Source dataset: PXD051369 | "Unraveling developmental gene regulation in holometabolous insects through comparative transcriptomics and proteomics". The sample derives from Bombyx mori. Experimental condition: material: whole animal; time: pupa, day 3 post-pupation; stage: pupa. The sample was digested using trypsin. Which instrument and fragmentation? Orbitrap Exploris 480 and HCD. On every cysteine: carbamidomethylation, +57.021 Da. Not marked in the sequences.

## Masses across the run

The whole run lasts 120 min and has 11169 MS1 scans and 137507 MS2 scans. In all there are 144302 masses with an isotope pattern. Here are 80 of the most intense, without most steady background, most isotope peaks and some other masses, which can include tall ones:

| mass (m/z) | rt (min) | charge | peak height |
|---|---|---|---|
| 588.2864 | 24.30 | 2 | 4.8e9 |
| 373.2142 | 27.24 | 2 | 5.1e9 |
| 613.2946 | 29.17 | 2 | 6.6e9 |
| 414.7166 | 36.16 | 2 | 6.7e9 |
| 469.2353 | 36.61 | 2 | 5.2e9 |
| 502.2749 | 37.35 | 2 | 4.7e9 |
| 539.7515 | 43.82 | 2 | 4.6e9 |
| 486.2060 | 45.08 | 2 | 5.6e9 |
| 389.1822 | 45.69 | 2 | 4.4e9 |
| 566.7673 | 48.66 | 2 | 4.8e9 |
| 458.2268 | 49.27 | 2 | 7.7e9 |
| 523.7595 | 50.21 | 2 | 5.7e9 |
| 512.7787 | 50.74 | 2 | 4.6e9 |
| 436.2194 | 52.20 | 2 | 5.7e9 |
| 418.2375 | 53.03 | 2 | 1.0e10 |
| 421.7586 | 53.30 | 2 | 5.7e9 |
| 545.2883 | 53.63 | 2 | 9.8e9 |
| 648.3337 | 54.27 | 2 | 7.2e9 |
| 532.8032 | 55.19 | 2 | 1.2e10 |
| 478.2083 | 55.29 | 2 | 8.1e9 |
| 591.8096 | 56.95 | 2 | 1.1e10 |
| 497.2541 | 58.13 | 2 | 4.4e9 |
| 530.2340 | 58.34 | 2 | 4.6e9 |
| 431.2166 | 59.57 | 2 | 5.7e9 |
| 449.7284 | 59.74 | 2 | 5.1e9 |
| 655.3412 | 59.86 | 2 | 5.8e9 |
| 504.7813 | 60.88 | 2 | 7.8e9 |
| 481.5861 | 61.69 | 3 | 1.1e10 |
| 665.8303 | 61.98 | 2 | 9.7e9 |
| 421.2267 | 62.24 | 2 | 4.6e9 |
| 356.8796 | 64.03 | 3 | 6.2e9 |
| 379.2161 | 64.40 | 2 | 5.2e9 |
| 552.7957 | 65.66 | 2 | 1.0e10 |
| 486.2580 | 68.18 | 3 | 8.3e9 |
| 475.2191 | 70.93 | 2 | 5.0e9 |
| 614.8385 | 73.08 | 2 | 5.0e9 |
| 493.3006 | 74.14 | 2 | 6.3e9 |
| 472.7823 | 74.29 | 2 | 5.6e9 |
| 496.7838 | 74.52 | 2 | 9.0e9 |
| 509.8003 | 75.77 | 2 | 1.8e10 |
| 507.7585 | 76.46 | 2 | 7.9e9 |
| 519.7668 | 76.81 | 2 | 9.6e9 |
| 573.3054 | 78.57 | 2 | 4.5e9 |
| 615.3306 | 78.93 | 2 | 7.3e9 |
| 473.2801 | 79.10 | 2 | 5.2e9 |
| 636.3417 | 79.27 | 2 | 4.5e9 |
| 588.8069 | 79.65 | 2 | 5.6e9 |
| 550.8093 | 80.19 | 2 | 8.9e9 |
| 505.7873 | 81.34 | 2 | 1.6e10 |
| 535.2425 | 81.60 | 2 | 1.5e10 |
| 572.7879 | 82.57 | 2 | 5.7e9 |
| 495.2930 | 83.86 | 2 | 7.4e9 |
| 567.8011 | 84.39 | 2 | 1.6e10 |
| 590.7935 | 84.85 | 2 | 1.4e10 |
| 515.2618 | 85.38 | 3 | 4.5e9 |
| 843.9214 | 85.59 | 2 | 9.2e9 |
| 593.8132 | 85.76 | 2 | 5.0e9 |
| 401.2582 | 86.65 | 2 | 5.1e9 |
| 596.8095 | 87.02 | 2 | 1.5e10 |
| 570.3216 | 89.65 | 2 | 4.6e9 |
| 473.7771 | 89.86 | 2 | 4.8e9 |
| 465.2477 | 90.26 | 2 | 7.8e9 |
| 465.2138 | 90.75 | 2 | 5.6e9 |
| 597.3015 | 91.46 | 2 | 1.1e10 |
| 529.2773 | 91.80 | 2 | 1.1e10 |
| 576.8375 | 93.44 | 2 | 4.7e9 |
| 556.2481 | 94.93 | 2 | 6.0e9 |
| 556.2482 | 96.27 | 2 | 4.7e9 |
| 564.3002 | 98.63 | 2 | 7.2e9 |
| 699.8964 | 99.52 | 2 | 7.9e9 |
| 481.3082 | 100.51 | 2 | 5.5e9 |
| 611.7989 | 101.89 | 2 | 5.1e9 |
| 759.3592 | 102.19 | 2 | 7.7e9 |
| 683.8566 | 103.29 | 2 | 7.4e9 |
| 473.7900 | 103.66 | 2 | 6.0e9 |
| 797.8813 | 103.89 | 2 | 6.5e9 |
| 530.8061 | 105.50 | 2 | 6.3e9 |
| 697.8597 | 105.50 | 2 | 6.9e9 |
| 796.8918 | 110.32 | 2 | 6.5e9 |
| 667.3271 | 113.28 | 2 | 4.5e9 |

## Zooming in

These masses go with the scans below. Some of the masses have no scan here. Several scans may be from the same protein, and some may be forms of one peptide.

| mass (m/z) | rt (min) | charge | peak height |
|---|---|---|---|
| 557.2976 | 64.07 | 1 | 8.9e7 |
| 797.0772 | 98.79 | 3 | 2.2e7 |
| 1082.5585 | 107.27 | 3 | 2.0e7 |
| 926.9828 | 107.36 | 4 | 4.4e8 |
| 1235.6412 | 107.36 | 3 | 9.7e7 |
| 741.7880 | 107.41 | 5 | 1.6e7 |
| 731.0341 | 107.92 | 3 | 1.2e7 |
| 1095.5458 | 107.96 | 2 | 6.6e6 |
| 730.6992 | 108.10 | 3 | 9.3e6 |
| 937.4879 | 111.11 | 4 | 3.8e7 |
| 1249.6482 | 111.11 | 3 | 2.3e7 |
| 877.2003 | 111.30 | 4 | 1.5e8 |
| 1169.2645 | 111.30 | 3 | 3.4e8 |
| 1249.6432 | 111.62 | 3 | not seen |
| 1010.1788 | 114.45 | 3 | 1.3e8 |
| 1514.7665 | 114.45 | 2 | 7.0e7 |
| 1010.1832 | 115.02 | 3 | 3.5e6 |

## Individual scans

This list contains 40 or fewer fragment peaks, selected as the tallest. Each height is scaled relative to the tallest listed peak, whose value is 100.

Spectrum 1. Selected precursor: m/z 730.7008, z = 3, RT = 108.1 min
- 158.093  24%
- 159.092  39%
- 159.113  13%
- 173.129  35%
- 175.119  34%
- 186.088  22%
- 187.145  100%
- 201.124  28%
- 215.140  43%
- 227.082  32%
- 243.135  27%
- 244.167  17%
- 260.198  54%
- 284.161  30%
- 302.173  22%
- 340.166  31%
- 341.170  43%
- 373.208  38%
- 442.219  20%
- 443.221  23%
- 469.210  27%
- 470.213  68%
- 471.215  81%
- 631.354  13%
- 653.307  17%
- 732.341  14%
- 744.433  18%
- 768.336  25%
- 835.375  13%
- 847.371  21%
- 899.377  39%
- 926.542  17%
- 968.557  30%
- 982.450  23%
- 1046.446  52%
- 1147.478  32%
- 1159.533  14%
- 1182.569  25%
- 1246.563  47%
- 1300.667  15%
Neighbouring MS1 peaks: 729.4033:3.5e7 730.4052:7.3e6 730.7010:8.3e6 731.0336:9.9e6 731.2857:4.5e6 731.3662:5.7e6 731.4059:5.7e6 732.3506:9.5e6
Fragment matches: 373.21 [y3 +PEK]; 732.34 [y6 +TEE]; 847.37 [y7 +D]; 1147.48 [y11]; 1246.56 [y12 +V]; 631.35 [b6]; 744.43 [b7 +L]; 926.54 [b9-H2O]
Sequence: YPGLTVLLSVGGDADTEEPEK (confidence 90%)

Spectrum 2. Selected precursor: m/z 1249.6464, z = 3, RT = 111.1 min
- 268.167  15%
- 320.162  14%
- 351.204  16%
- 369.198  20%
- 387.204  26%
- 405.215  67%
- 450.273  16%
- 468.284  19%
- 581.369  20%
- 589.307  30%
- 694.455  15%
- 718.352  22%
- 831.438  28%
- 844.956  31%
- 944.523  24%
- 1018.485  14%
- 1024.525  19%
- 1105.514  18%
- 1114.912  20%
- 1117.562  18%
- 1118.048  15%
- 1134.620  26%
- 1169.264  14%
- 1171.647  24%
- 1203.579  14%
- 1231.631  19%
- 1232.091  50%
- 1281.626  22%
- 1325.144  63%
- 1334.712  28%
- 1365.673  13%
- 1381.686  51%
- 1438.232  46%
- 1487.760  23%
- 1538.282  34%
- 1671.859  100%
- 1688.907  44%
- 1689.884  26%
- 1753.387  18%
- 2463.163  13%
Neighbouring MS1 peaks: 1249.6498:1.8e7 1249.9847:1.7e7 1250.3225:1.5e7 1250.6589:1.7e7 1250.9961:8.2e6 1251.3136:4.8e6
Fragment matches: 589.31 [y5]; 718.35 [y6 +E]; 831.44 [y7 +L]; 944.52 [y8 +L]; 1171.65 [y10 +NL]; 1334.71 [y11 +Y]; 1688.91 [y14 +PEK]; 844.96 [y14++]; 1024.53 [y17++ +TEE]; 1117.56 [y19++ +AD]; 1203.58 [y21++ +GD]; 2463.16 [y22 +G]; 1232.09 [y22++]; 1281.63 [y23++ +V]; 1325.14 [y24++ +S]; 1381.69 [y25++ +L]; 1438.23 [y26++ +L]; 1487.76 [y27++ +V]; 1538.28 [y28++ +T]; 1671.86 [y31++ +PGL]; 1114.91 [y31+++]; 1753.39 [y32++ +Y]; 1169.26 [y32+++]; 405.22 [b3 +AK[+42.0106]Y]; 387.20 [b3-H2O]; 268.17 [internal-PGL]; 468.28 [internal-PGLTV]; 581.37 [internal-PGLTVL]
Sequence: AK[+42.0106]YPGLTVLLSVGGDADTEEPEKYNLLLESQQAR (confidence 60%) or [+42.0106]-AKYPGLTVLLSVGGDADTEEPEKYNLLLESQQAR (confidence 25%)

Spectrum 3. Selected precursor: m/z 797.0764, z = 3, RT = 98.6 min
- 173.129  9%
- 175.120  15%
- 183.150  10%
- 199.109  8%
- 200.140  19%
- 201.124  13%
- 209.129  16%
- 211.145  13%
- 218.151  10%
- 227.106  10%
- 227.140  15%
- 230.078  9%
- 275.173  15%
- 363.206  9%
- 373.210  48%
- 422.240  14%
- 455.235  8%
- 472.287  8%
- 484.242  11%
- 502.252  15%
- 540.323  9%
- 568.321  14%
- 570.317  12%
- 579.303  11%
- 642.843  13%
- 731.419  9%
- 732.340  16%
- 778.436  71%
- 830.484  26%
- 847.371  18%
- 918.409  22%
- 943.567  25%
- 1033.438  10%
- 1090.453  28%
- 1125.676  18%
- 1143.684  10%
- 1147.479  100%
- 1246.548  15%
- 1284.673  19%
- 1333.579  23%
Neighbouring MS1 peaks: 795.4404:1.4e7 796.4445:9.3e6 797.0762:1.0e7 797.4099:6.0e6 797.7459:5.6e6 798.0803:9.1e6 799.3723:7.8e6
Relative to scan 1, the neutral mass is about 199.13 Da heavier. The peaks in common include that scan's y3, y6, y7, y11 and y12. Shifted by that mass: that scan's b6 to 830.48 (b8 here), b7 to 943.57 (b9 here).
Fragment matches: 373.21 [y3 +PEK]; 502.25 [y4 +E]; 732.34 [y6 +TE]; 847.37 [y7 +D]; 918.41 [y8 +A]; 1033.44 [y9 +D]; 1090.45 [y10 +G]; 1147.48 [y11 +G]; 1246.55 [y12 +V]; 1333.58 [y13 +S]; 200.14 [b2 +AK]; 363.21 [b3 +Y]; 830.48 [b8]; 943.57 [b9 +L]; 472.29 [b9++]; 1143.68 [b11 +LS]; 484.24 [y4-H2O]; 1125.68 [b11-H2O]; 173.13 [internal-TV-CO]; 199.11 [internal-EP-CO]; 201.12 [internal-TV]; 227.11 [internal-EP]; 230.08 [internal-GGD]
Sequence: AKYPGLTVLLSVGGDADTEEPEK (confidence 99%)

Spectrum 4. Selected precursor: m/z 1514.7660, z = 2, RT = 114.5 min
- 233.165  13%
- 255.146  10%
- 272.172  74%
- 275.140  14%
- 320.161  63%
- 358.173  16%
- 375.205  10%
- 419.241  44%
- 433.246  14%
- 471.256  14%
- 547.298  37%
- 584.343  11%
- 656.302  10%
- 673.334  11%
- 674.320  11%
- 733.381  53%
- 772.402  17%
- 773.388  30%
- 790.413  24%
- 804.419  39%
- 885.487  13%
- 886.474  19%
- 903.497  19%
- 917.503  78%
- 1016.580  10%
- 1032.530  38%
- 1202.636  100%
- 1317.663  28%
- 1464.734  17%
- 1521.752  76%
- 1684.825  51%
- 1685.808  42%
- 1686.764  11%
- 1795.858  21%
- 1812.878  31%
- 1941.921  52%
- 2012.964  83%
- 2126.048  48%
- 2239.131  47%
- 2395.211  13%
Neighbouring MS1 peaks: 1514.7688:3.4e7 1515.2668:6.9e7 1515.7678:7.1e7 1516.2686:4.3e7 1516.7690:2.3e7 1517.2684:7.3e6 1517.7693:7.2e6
Fragment matches: 272.17 [y2 +PR]; 419.24 [y3 +F]; 733.38 [y5 +WQ]; 804.42 [y6 +A]; 917.50 [y7 +L]; 1032.53 [y8 +D]; 1202.64 [y10 +GI]; 1317.66 [y11 +D]; 1464.73 [y12 +F]; 1521.75 [y13 +G]; 1684.83 [y14 +Y]; 1812.88 [y15 +Q]; 1941.92 [y16 +E]; 2012.96 [y17 +A]; 2126.05 [y18 +L]; 2239.13 [y19 +L]; 2395.21 [y21 +GV]; 320.16 [b3 +TAF]; 433.25 [b4 +I]; 790.41 [b8]; 903.50 [b9 +L]; 1016.58 [b10 +L]; 255.15 [y2-NH3]; 1795.86 [y15-NH3]; 673.33 [b7-H2O]; 674.32 [b7-NH3]; 772.40 [b8-H2O]; 773.39 [b8-NH3]; 885.49 [b9-H2O]; 886.47 [b9-NH3]; 358.17 [internal-NSGV]; 375.21 [internal-FIN]
Sequence: TAFINSGVLLAEQYGFDGIDLAWQFPR (confidence 99%)

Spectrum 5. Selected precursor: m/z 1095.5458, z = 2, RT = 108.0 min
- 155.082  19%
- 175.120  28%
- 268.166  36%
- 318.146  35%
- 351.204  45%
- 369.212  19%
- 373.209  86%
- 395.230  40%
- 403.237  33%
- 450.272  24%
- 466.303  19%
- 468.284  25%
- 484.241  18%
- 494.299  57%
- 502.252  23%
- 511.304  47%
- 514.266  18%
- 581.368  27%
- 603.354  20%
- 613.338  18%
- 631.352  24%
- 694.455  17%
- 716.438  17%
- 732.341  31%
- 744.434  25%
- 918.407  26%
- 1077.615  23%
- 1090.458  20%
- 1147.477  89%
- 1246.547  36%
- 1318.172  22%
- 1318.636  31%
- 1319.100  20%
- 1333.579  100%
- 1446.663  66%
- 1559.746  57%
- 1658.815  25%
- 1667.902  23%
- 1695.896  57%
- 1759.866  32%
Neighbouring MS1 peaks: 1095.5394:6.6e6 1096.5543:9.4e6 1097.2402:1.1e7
Same neutral mass as scan 1, at another charge and at about the same time. Shared peaks include scan 1's b6, b7, y3, y6, y11 and y12.
Fragment matches: 373.21 [y3 +PEK]; 502.25 [y4 +E]; 732.34 [y6 +TE]; 918.41 [y8 +AD]; 1090.46 [y10 +GD]; 1147.48 [y11 +G]; 1246.55 [y12 +V]; 1333.58 [y13 +S]; 1446.66 [y14 +L]; 1559.75 [y15 +L]; 1658.82 [y16 +V]; 1759.87 [y17 +T]; 318.15 [b3 +YPG]; 631.35 [b6 +LTV]; 744.43 [b7 +L]; 484.24 [y4-H2O]; 514.27 [b5-H2O]; 613.34 [b6-H2O]; 603.35 [a6]; 716.44 [a7]; 155.08 [internal-PG]; 268.17 [internal-PGL]; 369.21 [internal-PGLT]; 468.28 [internal-PGLTV]; 581.37 [internal-PGLTVL]
Sequence: YPGLTVLLSVGGDADTEEPEK (confidence 99%)

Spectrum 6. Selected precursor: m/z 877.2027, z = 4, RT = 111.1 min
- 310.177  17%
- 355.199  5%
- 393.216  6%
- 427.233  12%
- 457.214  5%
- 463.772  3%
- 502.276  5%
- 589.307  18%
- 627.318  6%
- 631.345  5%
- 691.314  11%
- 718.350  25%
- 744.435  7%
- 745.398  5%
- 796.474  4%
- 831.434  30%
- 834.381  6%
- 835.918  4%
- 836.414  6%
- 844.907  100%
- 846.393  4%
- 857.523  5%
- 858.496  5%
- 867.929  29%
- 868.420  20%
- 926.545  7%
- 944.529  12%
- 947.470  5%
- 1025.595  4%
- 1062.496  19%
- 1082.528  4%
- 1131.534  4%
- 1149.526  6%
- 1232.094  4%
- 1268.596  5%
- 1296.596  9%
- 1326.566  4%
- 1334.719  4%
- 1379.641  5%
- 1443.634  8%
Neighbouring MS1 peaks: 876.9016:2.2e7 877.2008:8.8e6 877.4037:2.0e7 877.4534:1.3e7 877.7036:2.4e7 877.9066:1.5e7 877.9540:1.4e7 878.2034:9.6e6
Fragment matches: 502.28 [y4]; 589.31 [y5 +S]; 718.35 [y6 +E]; 831.43 [y7 +L]; 1334.72 [y11]; 1232.09 [y22++]; 631.35 [b6]; 744.44 [b7 +L]; 857.52 [b8 +L]; 926.55 [b9-H2O]; 1025.60 [b10-H2O]; 355.20 [internal-PEK]
Sequence: YPGLTVLLSVGGDADTEEPEKYNLLLESQQAR (confidence 90%)

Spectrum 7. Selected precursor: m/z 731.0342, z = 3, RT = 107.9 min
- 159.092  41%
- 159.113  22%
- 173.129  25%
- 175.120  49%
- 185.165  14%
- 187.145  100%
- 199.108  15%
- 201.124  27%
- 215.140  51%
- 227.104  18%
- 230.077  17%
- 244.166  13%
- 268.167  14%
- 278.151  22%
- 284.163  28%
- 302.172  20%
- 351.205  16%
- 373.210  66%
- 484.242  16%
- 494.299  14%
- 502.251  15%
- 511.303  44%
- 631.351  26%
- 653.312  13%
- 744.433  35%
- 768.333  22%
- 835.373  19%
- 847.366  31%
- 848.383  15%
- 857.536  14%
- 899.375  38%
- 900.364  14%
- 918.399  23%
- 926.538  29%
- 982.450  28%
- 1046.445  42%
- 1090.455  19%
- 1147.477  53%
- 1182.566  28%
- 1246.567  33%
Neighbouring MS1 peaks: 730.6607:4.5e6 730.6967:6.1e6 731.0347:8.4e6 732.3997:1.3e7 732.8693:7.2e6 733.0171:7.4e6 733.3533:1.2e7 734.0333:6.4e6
Fragment matches: 373.21 [y3 +PEK]; 502.25 [y4 +E]; 847.37 [y7 +DTE]; 918.40 [y8 +A]; 1090.46 [y10 +GD]; 1147.48 [y11 +G]; 1246.57 [y12 +V]; 631.35 [b6]; 744.43 [b7 +L]; 484.24 [y4-H2O]; 926.54 [b9-H2O]; 230.08 [internal-GGD]; 268.17 [internal-PGL]
Sequence: YPGLTVLLSVGGDADTEEPEK selected as M+1 (confidence 90%)

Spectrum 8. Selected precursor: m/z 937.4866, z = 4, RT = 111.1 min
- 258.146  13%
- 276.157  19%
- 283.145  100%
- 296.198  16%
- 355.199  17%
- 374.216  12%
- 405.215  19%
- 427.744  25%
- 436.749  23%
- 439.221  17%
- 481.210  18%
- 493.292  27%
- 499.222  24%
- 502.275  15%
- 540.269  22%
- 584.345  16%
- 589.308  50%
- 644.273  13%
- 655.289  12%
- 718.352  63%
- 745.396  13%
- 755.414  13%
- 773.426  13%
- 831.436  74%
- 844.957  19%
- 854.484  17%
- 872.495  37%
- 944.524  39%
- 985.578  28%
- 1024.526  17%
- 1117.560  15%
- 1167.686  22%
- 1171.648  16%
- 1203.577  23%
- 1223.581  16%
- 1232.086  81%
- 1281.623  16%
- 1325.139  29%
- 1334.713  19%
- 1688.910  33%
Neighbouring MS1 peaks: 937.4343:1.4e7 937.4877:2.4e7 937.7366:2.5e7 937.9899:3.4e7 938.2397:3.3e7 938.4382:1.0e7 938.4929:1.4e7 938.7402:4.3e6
Against scan 6, the neutral mass is about 241.14 Da heavier. The peaks in common include that scan's y5, y6, y7, y11 and y22++. Shifted by that mass: scan 6's b6 to 872.50 (b8 here), b7 to 985.58 (b9 here).
Fragment matches: 374.22 [y3 +QAR]; 589.31 [y5 +SQ]; 718.35 [y6 +E]; 831.44 [y7 +L]; 944.52 [y8 +L]; 1171.65 [y10 +NL]; 1334.71 [y11 +Y]; 1688.91 [y14 +PEK]; 844.96 [y14++]; 1024.53 [y17++ +TEE]; 1117.56 [y19++ +AD]; 1203.58 [y21++ +GD]; 1232.09 [y22++ +G]; 1281.62 [y23++ +V]; 1325.14 [y24++ +S]; 405.22 [b3 +[+42.0106]-AKY]; 502.28 [b4 +P]; 773.43 [b7 +GLT]; 872.50 [b8 +V]; 436.75 [b8++]; 985.58 [b9 +L]; 493.29 [b9++]; 1223.58 [y22-NH3++]; 755.41 [b7-H2O]; 854.48 [b8-H2O]; 427.74 [b8-H2O++]; 1167.69 [b11-H2O]; 584.35 [b11-H2O++]; 258.15 [internal-EK]; 355.20 [internal-PEK]; 745.40 [internal-PEKYNL]
Sequence: [+42.0106]-AKYPGLTVLLSVGGDADTEEPEKYNLLLESQQAR (confidence 70%) or AK[+42.0106]YPGLTVLLSVGGDADTEEPEKYNLLLESQQAR (confidence 5%)

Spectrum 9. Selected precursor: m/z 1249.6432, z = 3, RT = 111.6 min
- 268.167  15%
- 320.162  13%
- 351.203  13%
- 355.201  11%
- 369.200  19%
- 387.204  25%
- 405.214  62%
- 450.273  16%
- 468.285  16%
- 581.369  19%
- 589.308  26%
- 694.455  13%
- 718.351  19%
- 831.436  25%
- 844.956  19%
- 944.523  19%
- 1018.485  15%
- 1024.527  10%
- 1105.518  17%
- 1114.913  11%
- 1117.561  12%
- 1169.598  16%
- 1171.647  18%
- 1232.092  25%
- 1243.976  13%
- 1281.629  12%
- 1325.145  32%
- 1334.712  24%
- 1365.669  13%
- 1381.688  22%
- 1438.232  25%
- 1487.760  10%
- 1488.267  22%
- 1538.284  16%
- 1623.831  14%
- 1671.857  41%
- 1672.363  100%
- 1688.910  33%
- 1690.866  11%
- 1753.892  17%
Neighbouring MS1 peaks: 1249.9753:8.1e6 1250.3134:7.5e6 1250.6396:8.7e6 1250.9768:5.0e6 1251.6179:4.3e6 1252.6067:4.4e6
Relative to scan 6, the neutral mass is about 241.13 Da heavier. Shared peaks include that scan's y5, y6, y7, y11 and y22++.
Fragment matches: 589.31 [y5]; 718.35 [y6 +E]; 831.44 [y7 +L]; 944.52 [y8 +L]; 1171.65 [y10 +NL]; 1334.71 [y11 +Y]; 1688.91 [y14 +PEK]; 844.96 [y14++]; 1024.53 [y17++ +TEE]; 1117.56 [y19++ +AD]; 1232.09 [y22++ +GGD]; 1281.63 [y23++ +V]; 1325.15 [y24++ +S]; 1381.69 [y25++ +L]; 1438.23 [y26++ +L]; 1487.76 [y27++ +V]; 1538.28 [y28++ +T]; 1671.86 [y31++ +PGL]; 1114.91 [y31+++]; 405.21 [b3 +[+42.0106]-AKY]; 387.20 [b3-H2O]; 1243.98 [parent-NH3+++]; 268.17 [internal-PGL]; 355.20 [internal-PEK]; 468.29 [internal-PGLTV]; 581.37 [internal-PGLTVL]; 1488.27 [y27++ isotope]; 1672.36 [y31++ isotope]
Sequence: [+42.0106]-AKYPGLTVLLSVGGDADTEEPEKYNLLLESQQAR (confidence 50%) or AK[+42.0106]YPGLTVLLSVGGDADTEEPEKYNLLLESQQAR (confidence 25%)

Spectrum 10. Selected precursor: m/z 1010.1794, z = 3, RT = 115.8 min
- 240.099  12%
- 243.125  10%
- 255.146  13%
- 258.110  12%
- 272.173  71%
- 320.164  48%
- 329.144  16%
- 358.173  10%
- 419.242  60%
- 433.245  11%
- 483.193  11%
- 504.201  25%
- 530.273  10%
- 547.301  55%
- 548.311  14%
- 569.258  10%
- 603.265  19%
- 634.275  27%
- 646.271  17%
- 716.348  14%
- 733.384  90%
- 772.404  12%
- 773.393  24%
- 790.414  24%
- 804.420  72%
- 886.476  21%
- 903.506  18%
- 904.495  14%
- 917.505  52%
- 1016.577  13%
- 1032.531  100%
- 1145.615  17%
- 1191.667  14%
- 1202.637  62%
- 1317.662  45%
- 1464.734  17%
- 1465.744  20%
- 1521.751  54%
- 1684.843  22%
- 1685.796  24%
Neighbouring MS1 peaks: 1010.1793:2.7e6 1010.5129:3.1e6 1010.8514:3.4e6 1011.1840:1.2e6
The same neutral mass as scan 4, in a different charge state. Shared peaks include that scan's y5, y6, y7, y8, y10, y11, y12 and y13.
Fragment matches: 272.17 [y2 +PR]; 419.24 [y3 +F]; 547.30 [y4 +Q]; 733.38 [y5 +W]; 804.42 [y6 +A]; 917.51 [y7 +L]; 1032.53 [y8 +D]; 1145.62 [y9 +I]; 1202.64 [y10 +G]; 1317.66 [y11 +D]; 1464.73 [y12 +F]; 1521.75 [y13 +G]; 320.16 [b3 +TAF]; 433.25 [b4 +I]; 790.41 [b8]; 903.51 [b9 +L]; 1016.58 [b10 +L]; 255.15 [y2-NH3]; 530.27 [y4-NH3]; 716.35 [y5-NH3]; 772.40 [b8-H2O]; 773.39 [b8-NH3]; 886.48 [b9-NH3]; 240.10 [internal-EQ-H2O]; 258.11 [internal-EQ]; 358.17 [internal-NSGV]; 483.19 [internal-YGFD]; 1465.74 [y12 isotope]
Sequence: TAFINSGVLLAEQYGFDGIDLAWQFPR (confidence 99%)

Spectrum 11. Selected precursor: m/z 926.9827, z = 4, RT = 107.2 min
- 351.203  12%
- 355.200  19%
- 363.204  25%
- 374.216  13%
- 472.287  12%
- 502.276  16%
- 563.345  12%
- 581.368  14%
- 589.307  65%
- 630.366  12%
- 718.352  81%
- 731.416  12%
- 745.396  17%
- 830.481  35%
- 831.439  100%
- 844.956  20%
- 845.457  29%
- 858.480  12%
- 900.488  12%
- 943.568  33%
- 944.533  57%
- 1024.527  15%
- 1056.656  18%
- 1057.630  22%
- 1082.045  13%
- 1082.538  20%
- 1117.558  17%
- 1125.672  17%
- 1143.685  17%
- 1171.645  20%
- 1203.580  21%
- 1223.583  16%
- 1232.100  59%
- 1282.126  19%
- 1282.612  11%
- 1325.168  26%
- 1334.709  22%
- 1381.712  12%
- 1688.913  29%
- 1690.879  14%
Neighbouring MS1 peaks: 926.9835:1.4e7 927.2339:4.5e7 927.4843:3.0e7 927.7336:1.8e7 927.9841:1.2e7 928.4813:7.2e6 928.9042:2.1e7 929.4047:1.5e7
Against scan 6, the neutral mass is about 199.12 Da heavier. Shared peaks include that scan's y4, y5, y6, y7, y11 and y22++. Moved by the same mass: that scan's b6 to 830.48 (b8 here), b7 to 943.57 (b9 here), b8 to 1056.66 (b10 here).
Fragment matches: 374.22 [y3 +QAR]; 502.28 [y4 +Q]; 589.31 [y5 +S]; 718.35 [y6 +E]; 831.44 [y7 +L]; 944.53 [y8 +L]; 1171.65 [y10 +NL]; 1334.71 [y11 +Y]; 1688.91 [y14 +PEK]; 844.96 [y14++]; 1024.53 [y17++ +TEE]; 1082.05 [y18++ +D]; 1117.56 [y19++ +A]; 1203.58 [y21++ +GD]; 1232.10 [y22++ +G]; 363.20 [b3 +AKY]; 630.37 [b6 +PGL]; 731.42 [b7 +T]; 830.48 [b8 +V]; 943.57 [b9 +L]; 472.29 [b9++]; 1056.66 [b10 +L]; 1143.69 [b11 +S]; 900.49 [y15-H2O++]; 1223.58 [y22-NH3++]; 1125.67 [b11-H2O]; 563.35 [b11-H2O++]; 355.20 [internal-PEK]; 581.37 [internal-PGLTVL]; 745.40 [internal-PEKYNL]; 845.46 [y14++ isotope]; 1082.54 [y18++ isotope]
Sequence: AKYPGLTVLLSVGGDADTEEPEKYNLLLESQQAR (confidence 99%)

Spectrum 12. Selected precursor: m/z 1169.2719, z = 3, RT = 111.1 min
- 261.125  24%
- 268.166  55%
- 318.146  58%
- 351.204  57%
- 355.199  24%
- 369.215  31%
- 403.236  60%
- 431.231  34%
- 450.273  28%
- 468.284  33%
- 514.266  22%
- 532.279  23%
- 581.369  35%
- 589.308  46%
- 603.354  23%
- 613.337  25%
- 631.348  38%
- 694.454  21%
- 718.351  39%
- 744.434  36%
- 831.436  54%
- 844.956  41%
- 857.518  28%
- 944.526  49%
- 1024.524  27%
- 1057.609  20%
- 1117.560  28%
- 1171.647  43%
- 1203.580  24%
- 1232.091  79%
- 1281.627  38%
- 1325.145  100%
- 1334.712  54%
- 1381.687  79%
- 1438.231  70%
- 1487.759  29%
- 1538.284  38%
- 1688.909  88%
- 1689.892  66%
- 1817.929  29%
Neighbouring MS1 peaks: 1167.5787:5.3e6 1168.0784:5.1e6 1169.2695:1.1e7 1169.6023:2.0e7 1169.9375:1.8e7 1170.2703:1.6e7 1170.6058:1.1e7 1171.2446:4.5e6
Same neutral mass as scan 6, at another charge and at about the same time. Recurring here: that scan's b6, b7, b8, y5, y6, y7, y11 and y22++.
Fragment matches: 589.31 [y5]; 718.35 [y6 +E]; 831.44 [y7 +L]; 944.53 [y8 +L]; 1057.61 [y9 +L]; 1171.65 [y10 +N]; 1334.71 [y11 +Y]; 1688.91 [y14 +PEK]; 844.96 [y14++]; 1024.52 [y17++ +TEE]; 1117.56 [y19++ +AD]; 1203.58 [y21++ +GD]; 1232.09 [y22++ +G]; 1325.15 [y24++ +SV]; 1381.69 [y25++ +L]; 1438.23 [y26++ +L]; 1487.76 [y27++ +V]; 1538.28 [y28++ +T]; 261.13 [b2 +YP]; 318.15 [b3 +G]; 431.23 [b4 +L]; 532.28 [b5 +T]; 631.35 [b6 +V]; 744.43 [b7 +L]; 857.52 [b8 +L]; 514.27 [b5-H2O]; 613.34 [b6-H2O]; 403.24 [a4]; 603.35 [a6]; 268.17 [internal-PGL]; 355.20 [internal-PEK]; 369.22 [internal-PGLT]; 468.28 [internal-PGLTV]; 581.37 [internal-PGLTVL]
Sequence: YPGLTVLLSVGGDADTEEPEKYNLLLESQQAR (confidence 90%)

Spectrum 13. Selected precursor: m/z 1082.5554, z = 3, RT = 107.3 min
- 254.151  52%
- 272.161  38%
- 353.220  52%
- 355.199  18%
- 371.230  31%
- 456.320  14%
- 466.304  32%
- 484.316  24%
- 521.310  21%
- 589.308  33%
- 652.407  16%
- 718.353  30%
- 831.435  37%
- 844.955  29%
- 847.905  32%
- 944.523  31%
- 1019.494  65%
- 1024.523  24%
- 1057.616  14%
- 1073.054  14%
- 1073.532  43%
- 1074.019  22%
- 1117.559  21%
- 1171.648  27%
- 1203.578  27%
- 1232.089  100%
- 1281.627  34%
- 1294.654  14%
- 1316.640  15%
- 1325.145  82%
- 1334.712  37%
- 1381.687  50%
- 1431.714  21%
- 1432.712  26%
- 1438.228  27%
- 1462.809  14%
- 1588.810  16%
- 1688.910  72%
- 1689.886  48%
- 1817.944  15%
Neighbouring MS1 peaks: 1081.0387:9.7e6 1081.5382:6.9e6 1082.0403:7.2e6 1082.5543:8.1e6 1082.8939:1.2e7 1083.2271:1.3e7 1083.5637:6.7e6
Relative to scan 6, the neutral mass is about 260.14 Da lighter. The peaks in common include scan 6's y5, y6, y7, y11 and y22++.
Fragment matches: 589.31 [y5]; 718.35 [y6 +E]; 831.44 [y7 +L]; 944.52 [y8 +L]; 1057.62 [y9 +L]; 1171.65 [y10 +N]; 1334.71 [y11 +Y]; 1462.81 [y12 +K]; 1688.91 [y14 +PE]; 844.96 [y14++]; 1817.94 [y15 +E]; 1024.52 [y17++ +TE]; 1117.56 [y19++ +AD]; 1203.58 [y21++ +GD]; 1232.09 [y22++ +G]; 1281.63 [y23++ +V]; 1325.15 [y24++ +S]; 1381.69 [y25++ +L]; 1438.23 [y26++ +L]; 272.16 [b3 +GLT]; 371.23 [b4 +V]; 484.32 [b5 +L]; 1073.53 [y18-NH3++]; 1316.64 [y24-NH3++]; 254.15 [b3-H2O]; 353.22 [b4-H2O]; 466.30 [b5-H2O]; 456.32 [a5]; 355.20 [internal-PEK]
Sequence: GLTVLLSVGGDADTEEPEKYNLLLESQQAR (confidence 99%)

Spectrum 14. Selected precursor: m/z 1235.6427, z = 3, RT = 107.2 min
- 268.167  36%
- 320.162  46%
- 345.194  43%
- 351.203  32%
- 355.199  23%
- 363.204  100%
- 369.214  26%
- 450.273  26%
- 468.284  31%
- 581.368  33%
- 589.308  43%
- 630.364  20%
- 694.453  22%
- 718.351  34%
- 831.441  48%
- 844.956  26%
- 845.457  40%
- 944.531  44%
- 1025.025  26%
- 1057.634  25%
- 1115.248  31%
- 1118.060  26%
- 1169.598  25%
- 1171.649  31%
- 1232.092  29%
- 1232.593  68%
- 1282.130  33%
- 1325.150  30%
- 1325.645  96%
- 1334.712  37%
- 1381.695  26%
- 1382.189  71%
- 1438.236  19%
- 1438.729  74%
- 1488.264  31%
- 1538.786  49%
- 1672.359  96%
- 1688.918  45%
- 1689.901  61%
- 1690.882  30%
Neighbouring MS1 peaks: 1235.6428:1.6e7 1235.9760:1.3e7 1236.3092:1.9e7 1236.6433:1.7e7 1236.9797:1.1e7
Same neutral mass as scan 11, at another charge and at about the same time. The peaks in common include that scan's y6, y7, y8, y10, y11, y14, y14++ and y22++.
Fragment matches: 589.31 [y5]; 718.35 [y6 +E]; 831.44 [y7 +L]; 944.53 [y8 +L]; 1171.65 [y10 +NL]; 1334.71 [y11 +Y]; 1688.92 [y14 +PEK]; 844.96 [y14++]; 1232.09 [y22++]; 1325.15 [y24++ +SV]; 1381.70 [y25++ +L]; 1438.24 [y26++ +L]; 363.20 [b3 +AKY]; 630.36 [b6 +PGL]; 345.19 [b3-H2O]; 268.17 [internal-PGL]; 355.20 [internal-PEK]; 369.21 [internal-PGLT]; 468.28 [internal-PGLTV]; 581.37 [internal-PGLTVL]; 845.46 [y14++ isotope]; 1232.59 [y22++ isotope]; 1382.19 [y25++ isotope]
Sequence: AKYPGLTVLLSVGGDADTEEPEKYNLLLESQQAR (confidence 90%)

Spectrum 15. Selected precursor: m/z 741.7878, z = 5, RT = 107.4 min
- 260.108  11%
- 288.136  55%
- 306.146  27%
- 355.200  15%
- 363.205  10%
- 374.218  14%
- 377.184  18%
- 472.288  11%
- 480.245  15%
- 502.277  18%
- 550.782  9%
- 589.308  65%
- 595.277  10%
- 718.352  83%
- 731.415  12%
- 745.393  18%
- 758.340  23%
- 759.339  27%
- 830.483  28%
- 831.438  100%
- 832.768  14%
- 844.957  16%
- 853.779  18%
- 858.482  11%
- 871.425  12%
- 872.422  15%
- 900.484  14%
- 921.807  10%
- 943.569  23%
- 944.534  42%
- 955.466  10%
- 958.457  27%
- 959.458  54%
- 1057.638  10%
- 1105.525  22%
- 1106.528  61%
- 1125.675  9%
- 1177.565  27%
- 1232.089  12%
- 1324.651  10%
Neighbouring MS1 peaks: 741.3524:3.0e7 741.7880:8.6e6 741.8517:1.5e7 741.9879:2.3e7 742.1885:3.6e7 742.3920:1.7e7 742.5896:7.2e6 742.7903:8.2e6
The same neutral mass as scan 11, in a different charge state and at about the same time. The peaks in common include that scan's b9++, y3, y4, y5, y6, y7, y14++ and y22++.
Fragment matches: 374.22 [y3 +QAR]; 502.28 [y4 +Q]; 589.31 [y5 +S]; 718.35 [y6 +E]; 831.44 [y7 +L]; 844.96 [y14++]; 1232.09 [y22++]; 363.21 [b3 +AKY]; 731.42 [b7]; 830.48 [b8 +V]; 943.57 [b9 +L]; 472.29 [b9++]; 1125.68 [b11-H2O]; 355.20 [internal-PEK]; 745.39 [internal-PEKYNL]
Sequence: AKYPGLTVLLSVGGDADTEEPEKYNLLLESQQAR (confidence 90%)
Probably mixed in: ASFAFSIYDFEGK, charge 2, m/z 741.35; its peaks: 306.15 [b3]; 377.18 [b4]; 480.25 [y4]; 595.28 [y5]; 758.34 [y6]; 871.43 [y7]; 958.46 [y8]; 1105.53 [y9]

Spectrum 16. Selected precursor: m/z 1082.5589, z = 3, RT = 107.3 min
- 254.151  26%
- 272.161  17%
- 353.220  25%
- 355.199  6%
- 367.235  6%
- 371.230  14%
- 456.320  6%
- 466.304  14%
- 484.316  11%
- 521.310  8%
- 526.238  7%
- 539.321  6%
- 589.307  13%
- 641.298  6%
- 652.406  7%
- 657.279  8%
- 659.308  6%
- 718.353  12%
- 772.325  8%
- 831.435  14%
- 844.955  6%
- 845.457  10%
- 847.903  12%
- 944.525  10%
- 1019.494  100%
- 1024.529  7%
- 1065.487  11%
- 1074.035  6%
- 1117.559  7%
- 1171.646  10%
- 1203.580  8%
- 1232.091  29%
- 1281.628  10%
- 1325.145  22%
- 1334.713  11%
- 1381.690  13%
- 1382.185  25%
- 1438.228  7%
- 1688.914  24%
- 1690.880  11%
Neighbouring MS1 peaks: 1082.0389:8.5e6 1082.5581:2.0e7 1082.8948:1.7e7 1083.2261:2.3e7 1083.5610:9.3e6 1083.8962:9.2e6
The same precursor as scan 13 and at about the same time. The peaks in common include that scan's y17++, y19++, y21++, y22++, y23++, y24++, y25++ and y26++.
Fragment matches: 589.31 [y5]; 718.35 [y6 +E]; 831.44 [y7 +L]; 944.53 [y8 +L]; 1171.65 [y10 +NL]; 1334.71 [y11 +Y]; 1688.91 [y14 +PEK]; 844.96 [y14++]; 1024.53 [y17++ +TEE]; 1117.56 [y19++ +AD]; 1203.58 [y21++ +GD]; 1232.09 [y22++ +G]; 1281.63 [y23++ +V]; 1325.15 [y24++ +S]; 1381.69 [y25++ +L]; 1438.23 [y26++ +L]; 272.16 [b3 +GLT]; 371.23 [b4 +V]; 484.32 [b5 +L]; 254.15 [b3-H2O]; 353.22 [b4-H2O]; 466.30 [b5-H2O]; 456.32 [a5]; 355.20 [internal-PEK]; 845.46 [y14++ isotope]; 1382.19 [y25++ isotope]
Sequence: GLTVLLSVGGDADTEEPEKYNLLLESQQAR (confidence 99%)

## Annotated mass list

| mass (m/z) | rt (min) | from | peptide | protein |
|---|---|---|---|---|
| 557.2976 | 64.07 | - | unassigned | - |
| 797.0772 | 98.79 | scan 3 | AKYPGLTVLLSVGGDADTEEPEK | EN03 |
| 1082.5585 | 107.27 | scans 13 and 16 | GLTVLLSVGGDADTEEPEKYNLLLESQQAR | EN03 |
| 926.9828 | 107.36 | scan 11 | AKYPGLTVLLSVGGDADTEEPEKYNLLLESQQAR | EN03 |
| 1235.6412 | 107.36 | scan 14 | AKYPGLTVLLSVGGDADTEEPEKYNLLLESQQAR | EN03 |
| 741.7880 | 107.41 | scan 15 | AKYPGLTVLLSVGGDADTEEPEKYNLLLESQQAR | EN03 |
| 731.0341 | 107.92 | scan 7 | YPGLTVLLSVGGDADTEEPEK selected as M+1 | EN03 |
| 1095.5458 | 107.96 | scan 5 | YPGLTVLLSVGGDADTEEPEK | EN03 |
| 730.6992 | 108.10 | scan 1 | YPGLTVLLSVGGDADTEEPEK | EN03 |
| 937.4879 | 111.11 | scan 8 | [+42.0106]-AKYPGLTVLLSVGGDADTEEPEKYNLLLESQQAR (uncertain) | EN03, if the peptide is right |
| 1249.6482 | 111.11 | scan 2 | AK[+42.0106]YPGLTVLLSVGGDADTEEPEKYNLLLESQQAR (site uncertain) | EN03 |
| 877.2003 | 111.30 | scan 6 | YPGLTVLLSVGGDADTEEPEKYNLLLESQQAR | EN03 |
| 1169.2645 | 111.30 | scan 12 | YPGLTVLLSVGGDADTEEPEKYNLLLESQQAR | EN03 |
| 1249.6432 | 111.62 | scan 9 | [+42.0106]-AKYPGLTVLLSVGGDADTEEPEKYNLLLESQQAR (uncertain) | EN03, if the peptide is right |
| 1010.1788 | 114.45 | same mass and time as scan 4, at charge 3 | TAFINSGVLLAEQYGFDGIDLAWQFPR | EN03 |
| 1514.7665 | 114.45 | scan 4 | TAFINSGVLLAEQYGFDGIDLAWQFPR | EN03 |
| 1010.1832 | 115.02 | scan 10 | TAFINSGVLLAEQYGFDGIDLAWQFPR | EN03 |

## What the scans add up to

- Scans 1, 2, 3, 4, 5, 6, 7, 10, 11, 12, 13, 14, 15 and 16: 6 peptides of Chitinase-like protein EN03 (EN03, Q9GV28). These scans cover residues 95-155 of its 433 residues. Scans 8 and 9 may belong here too.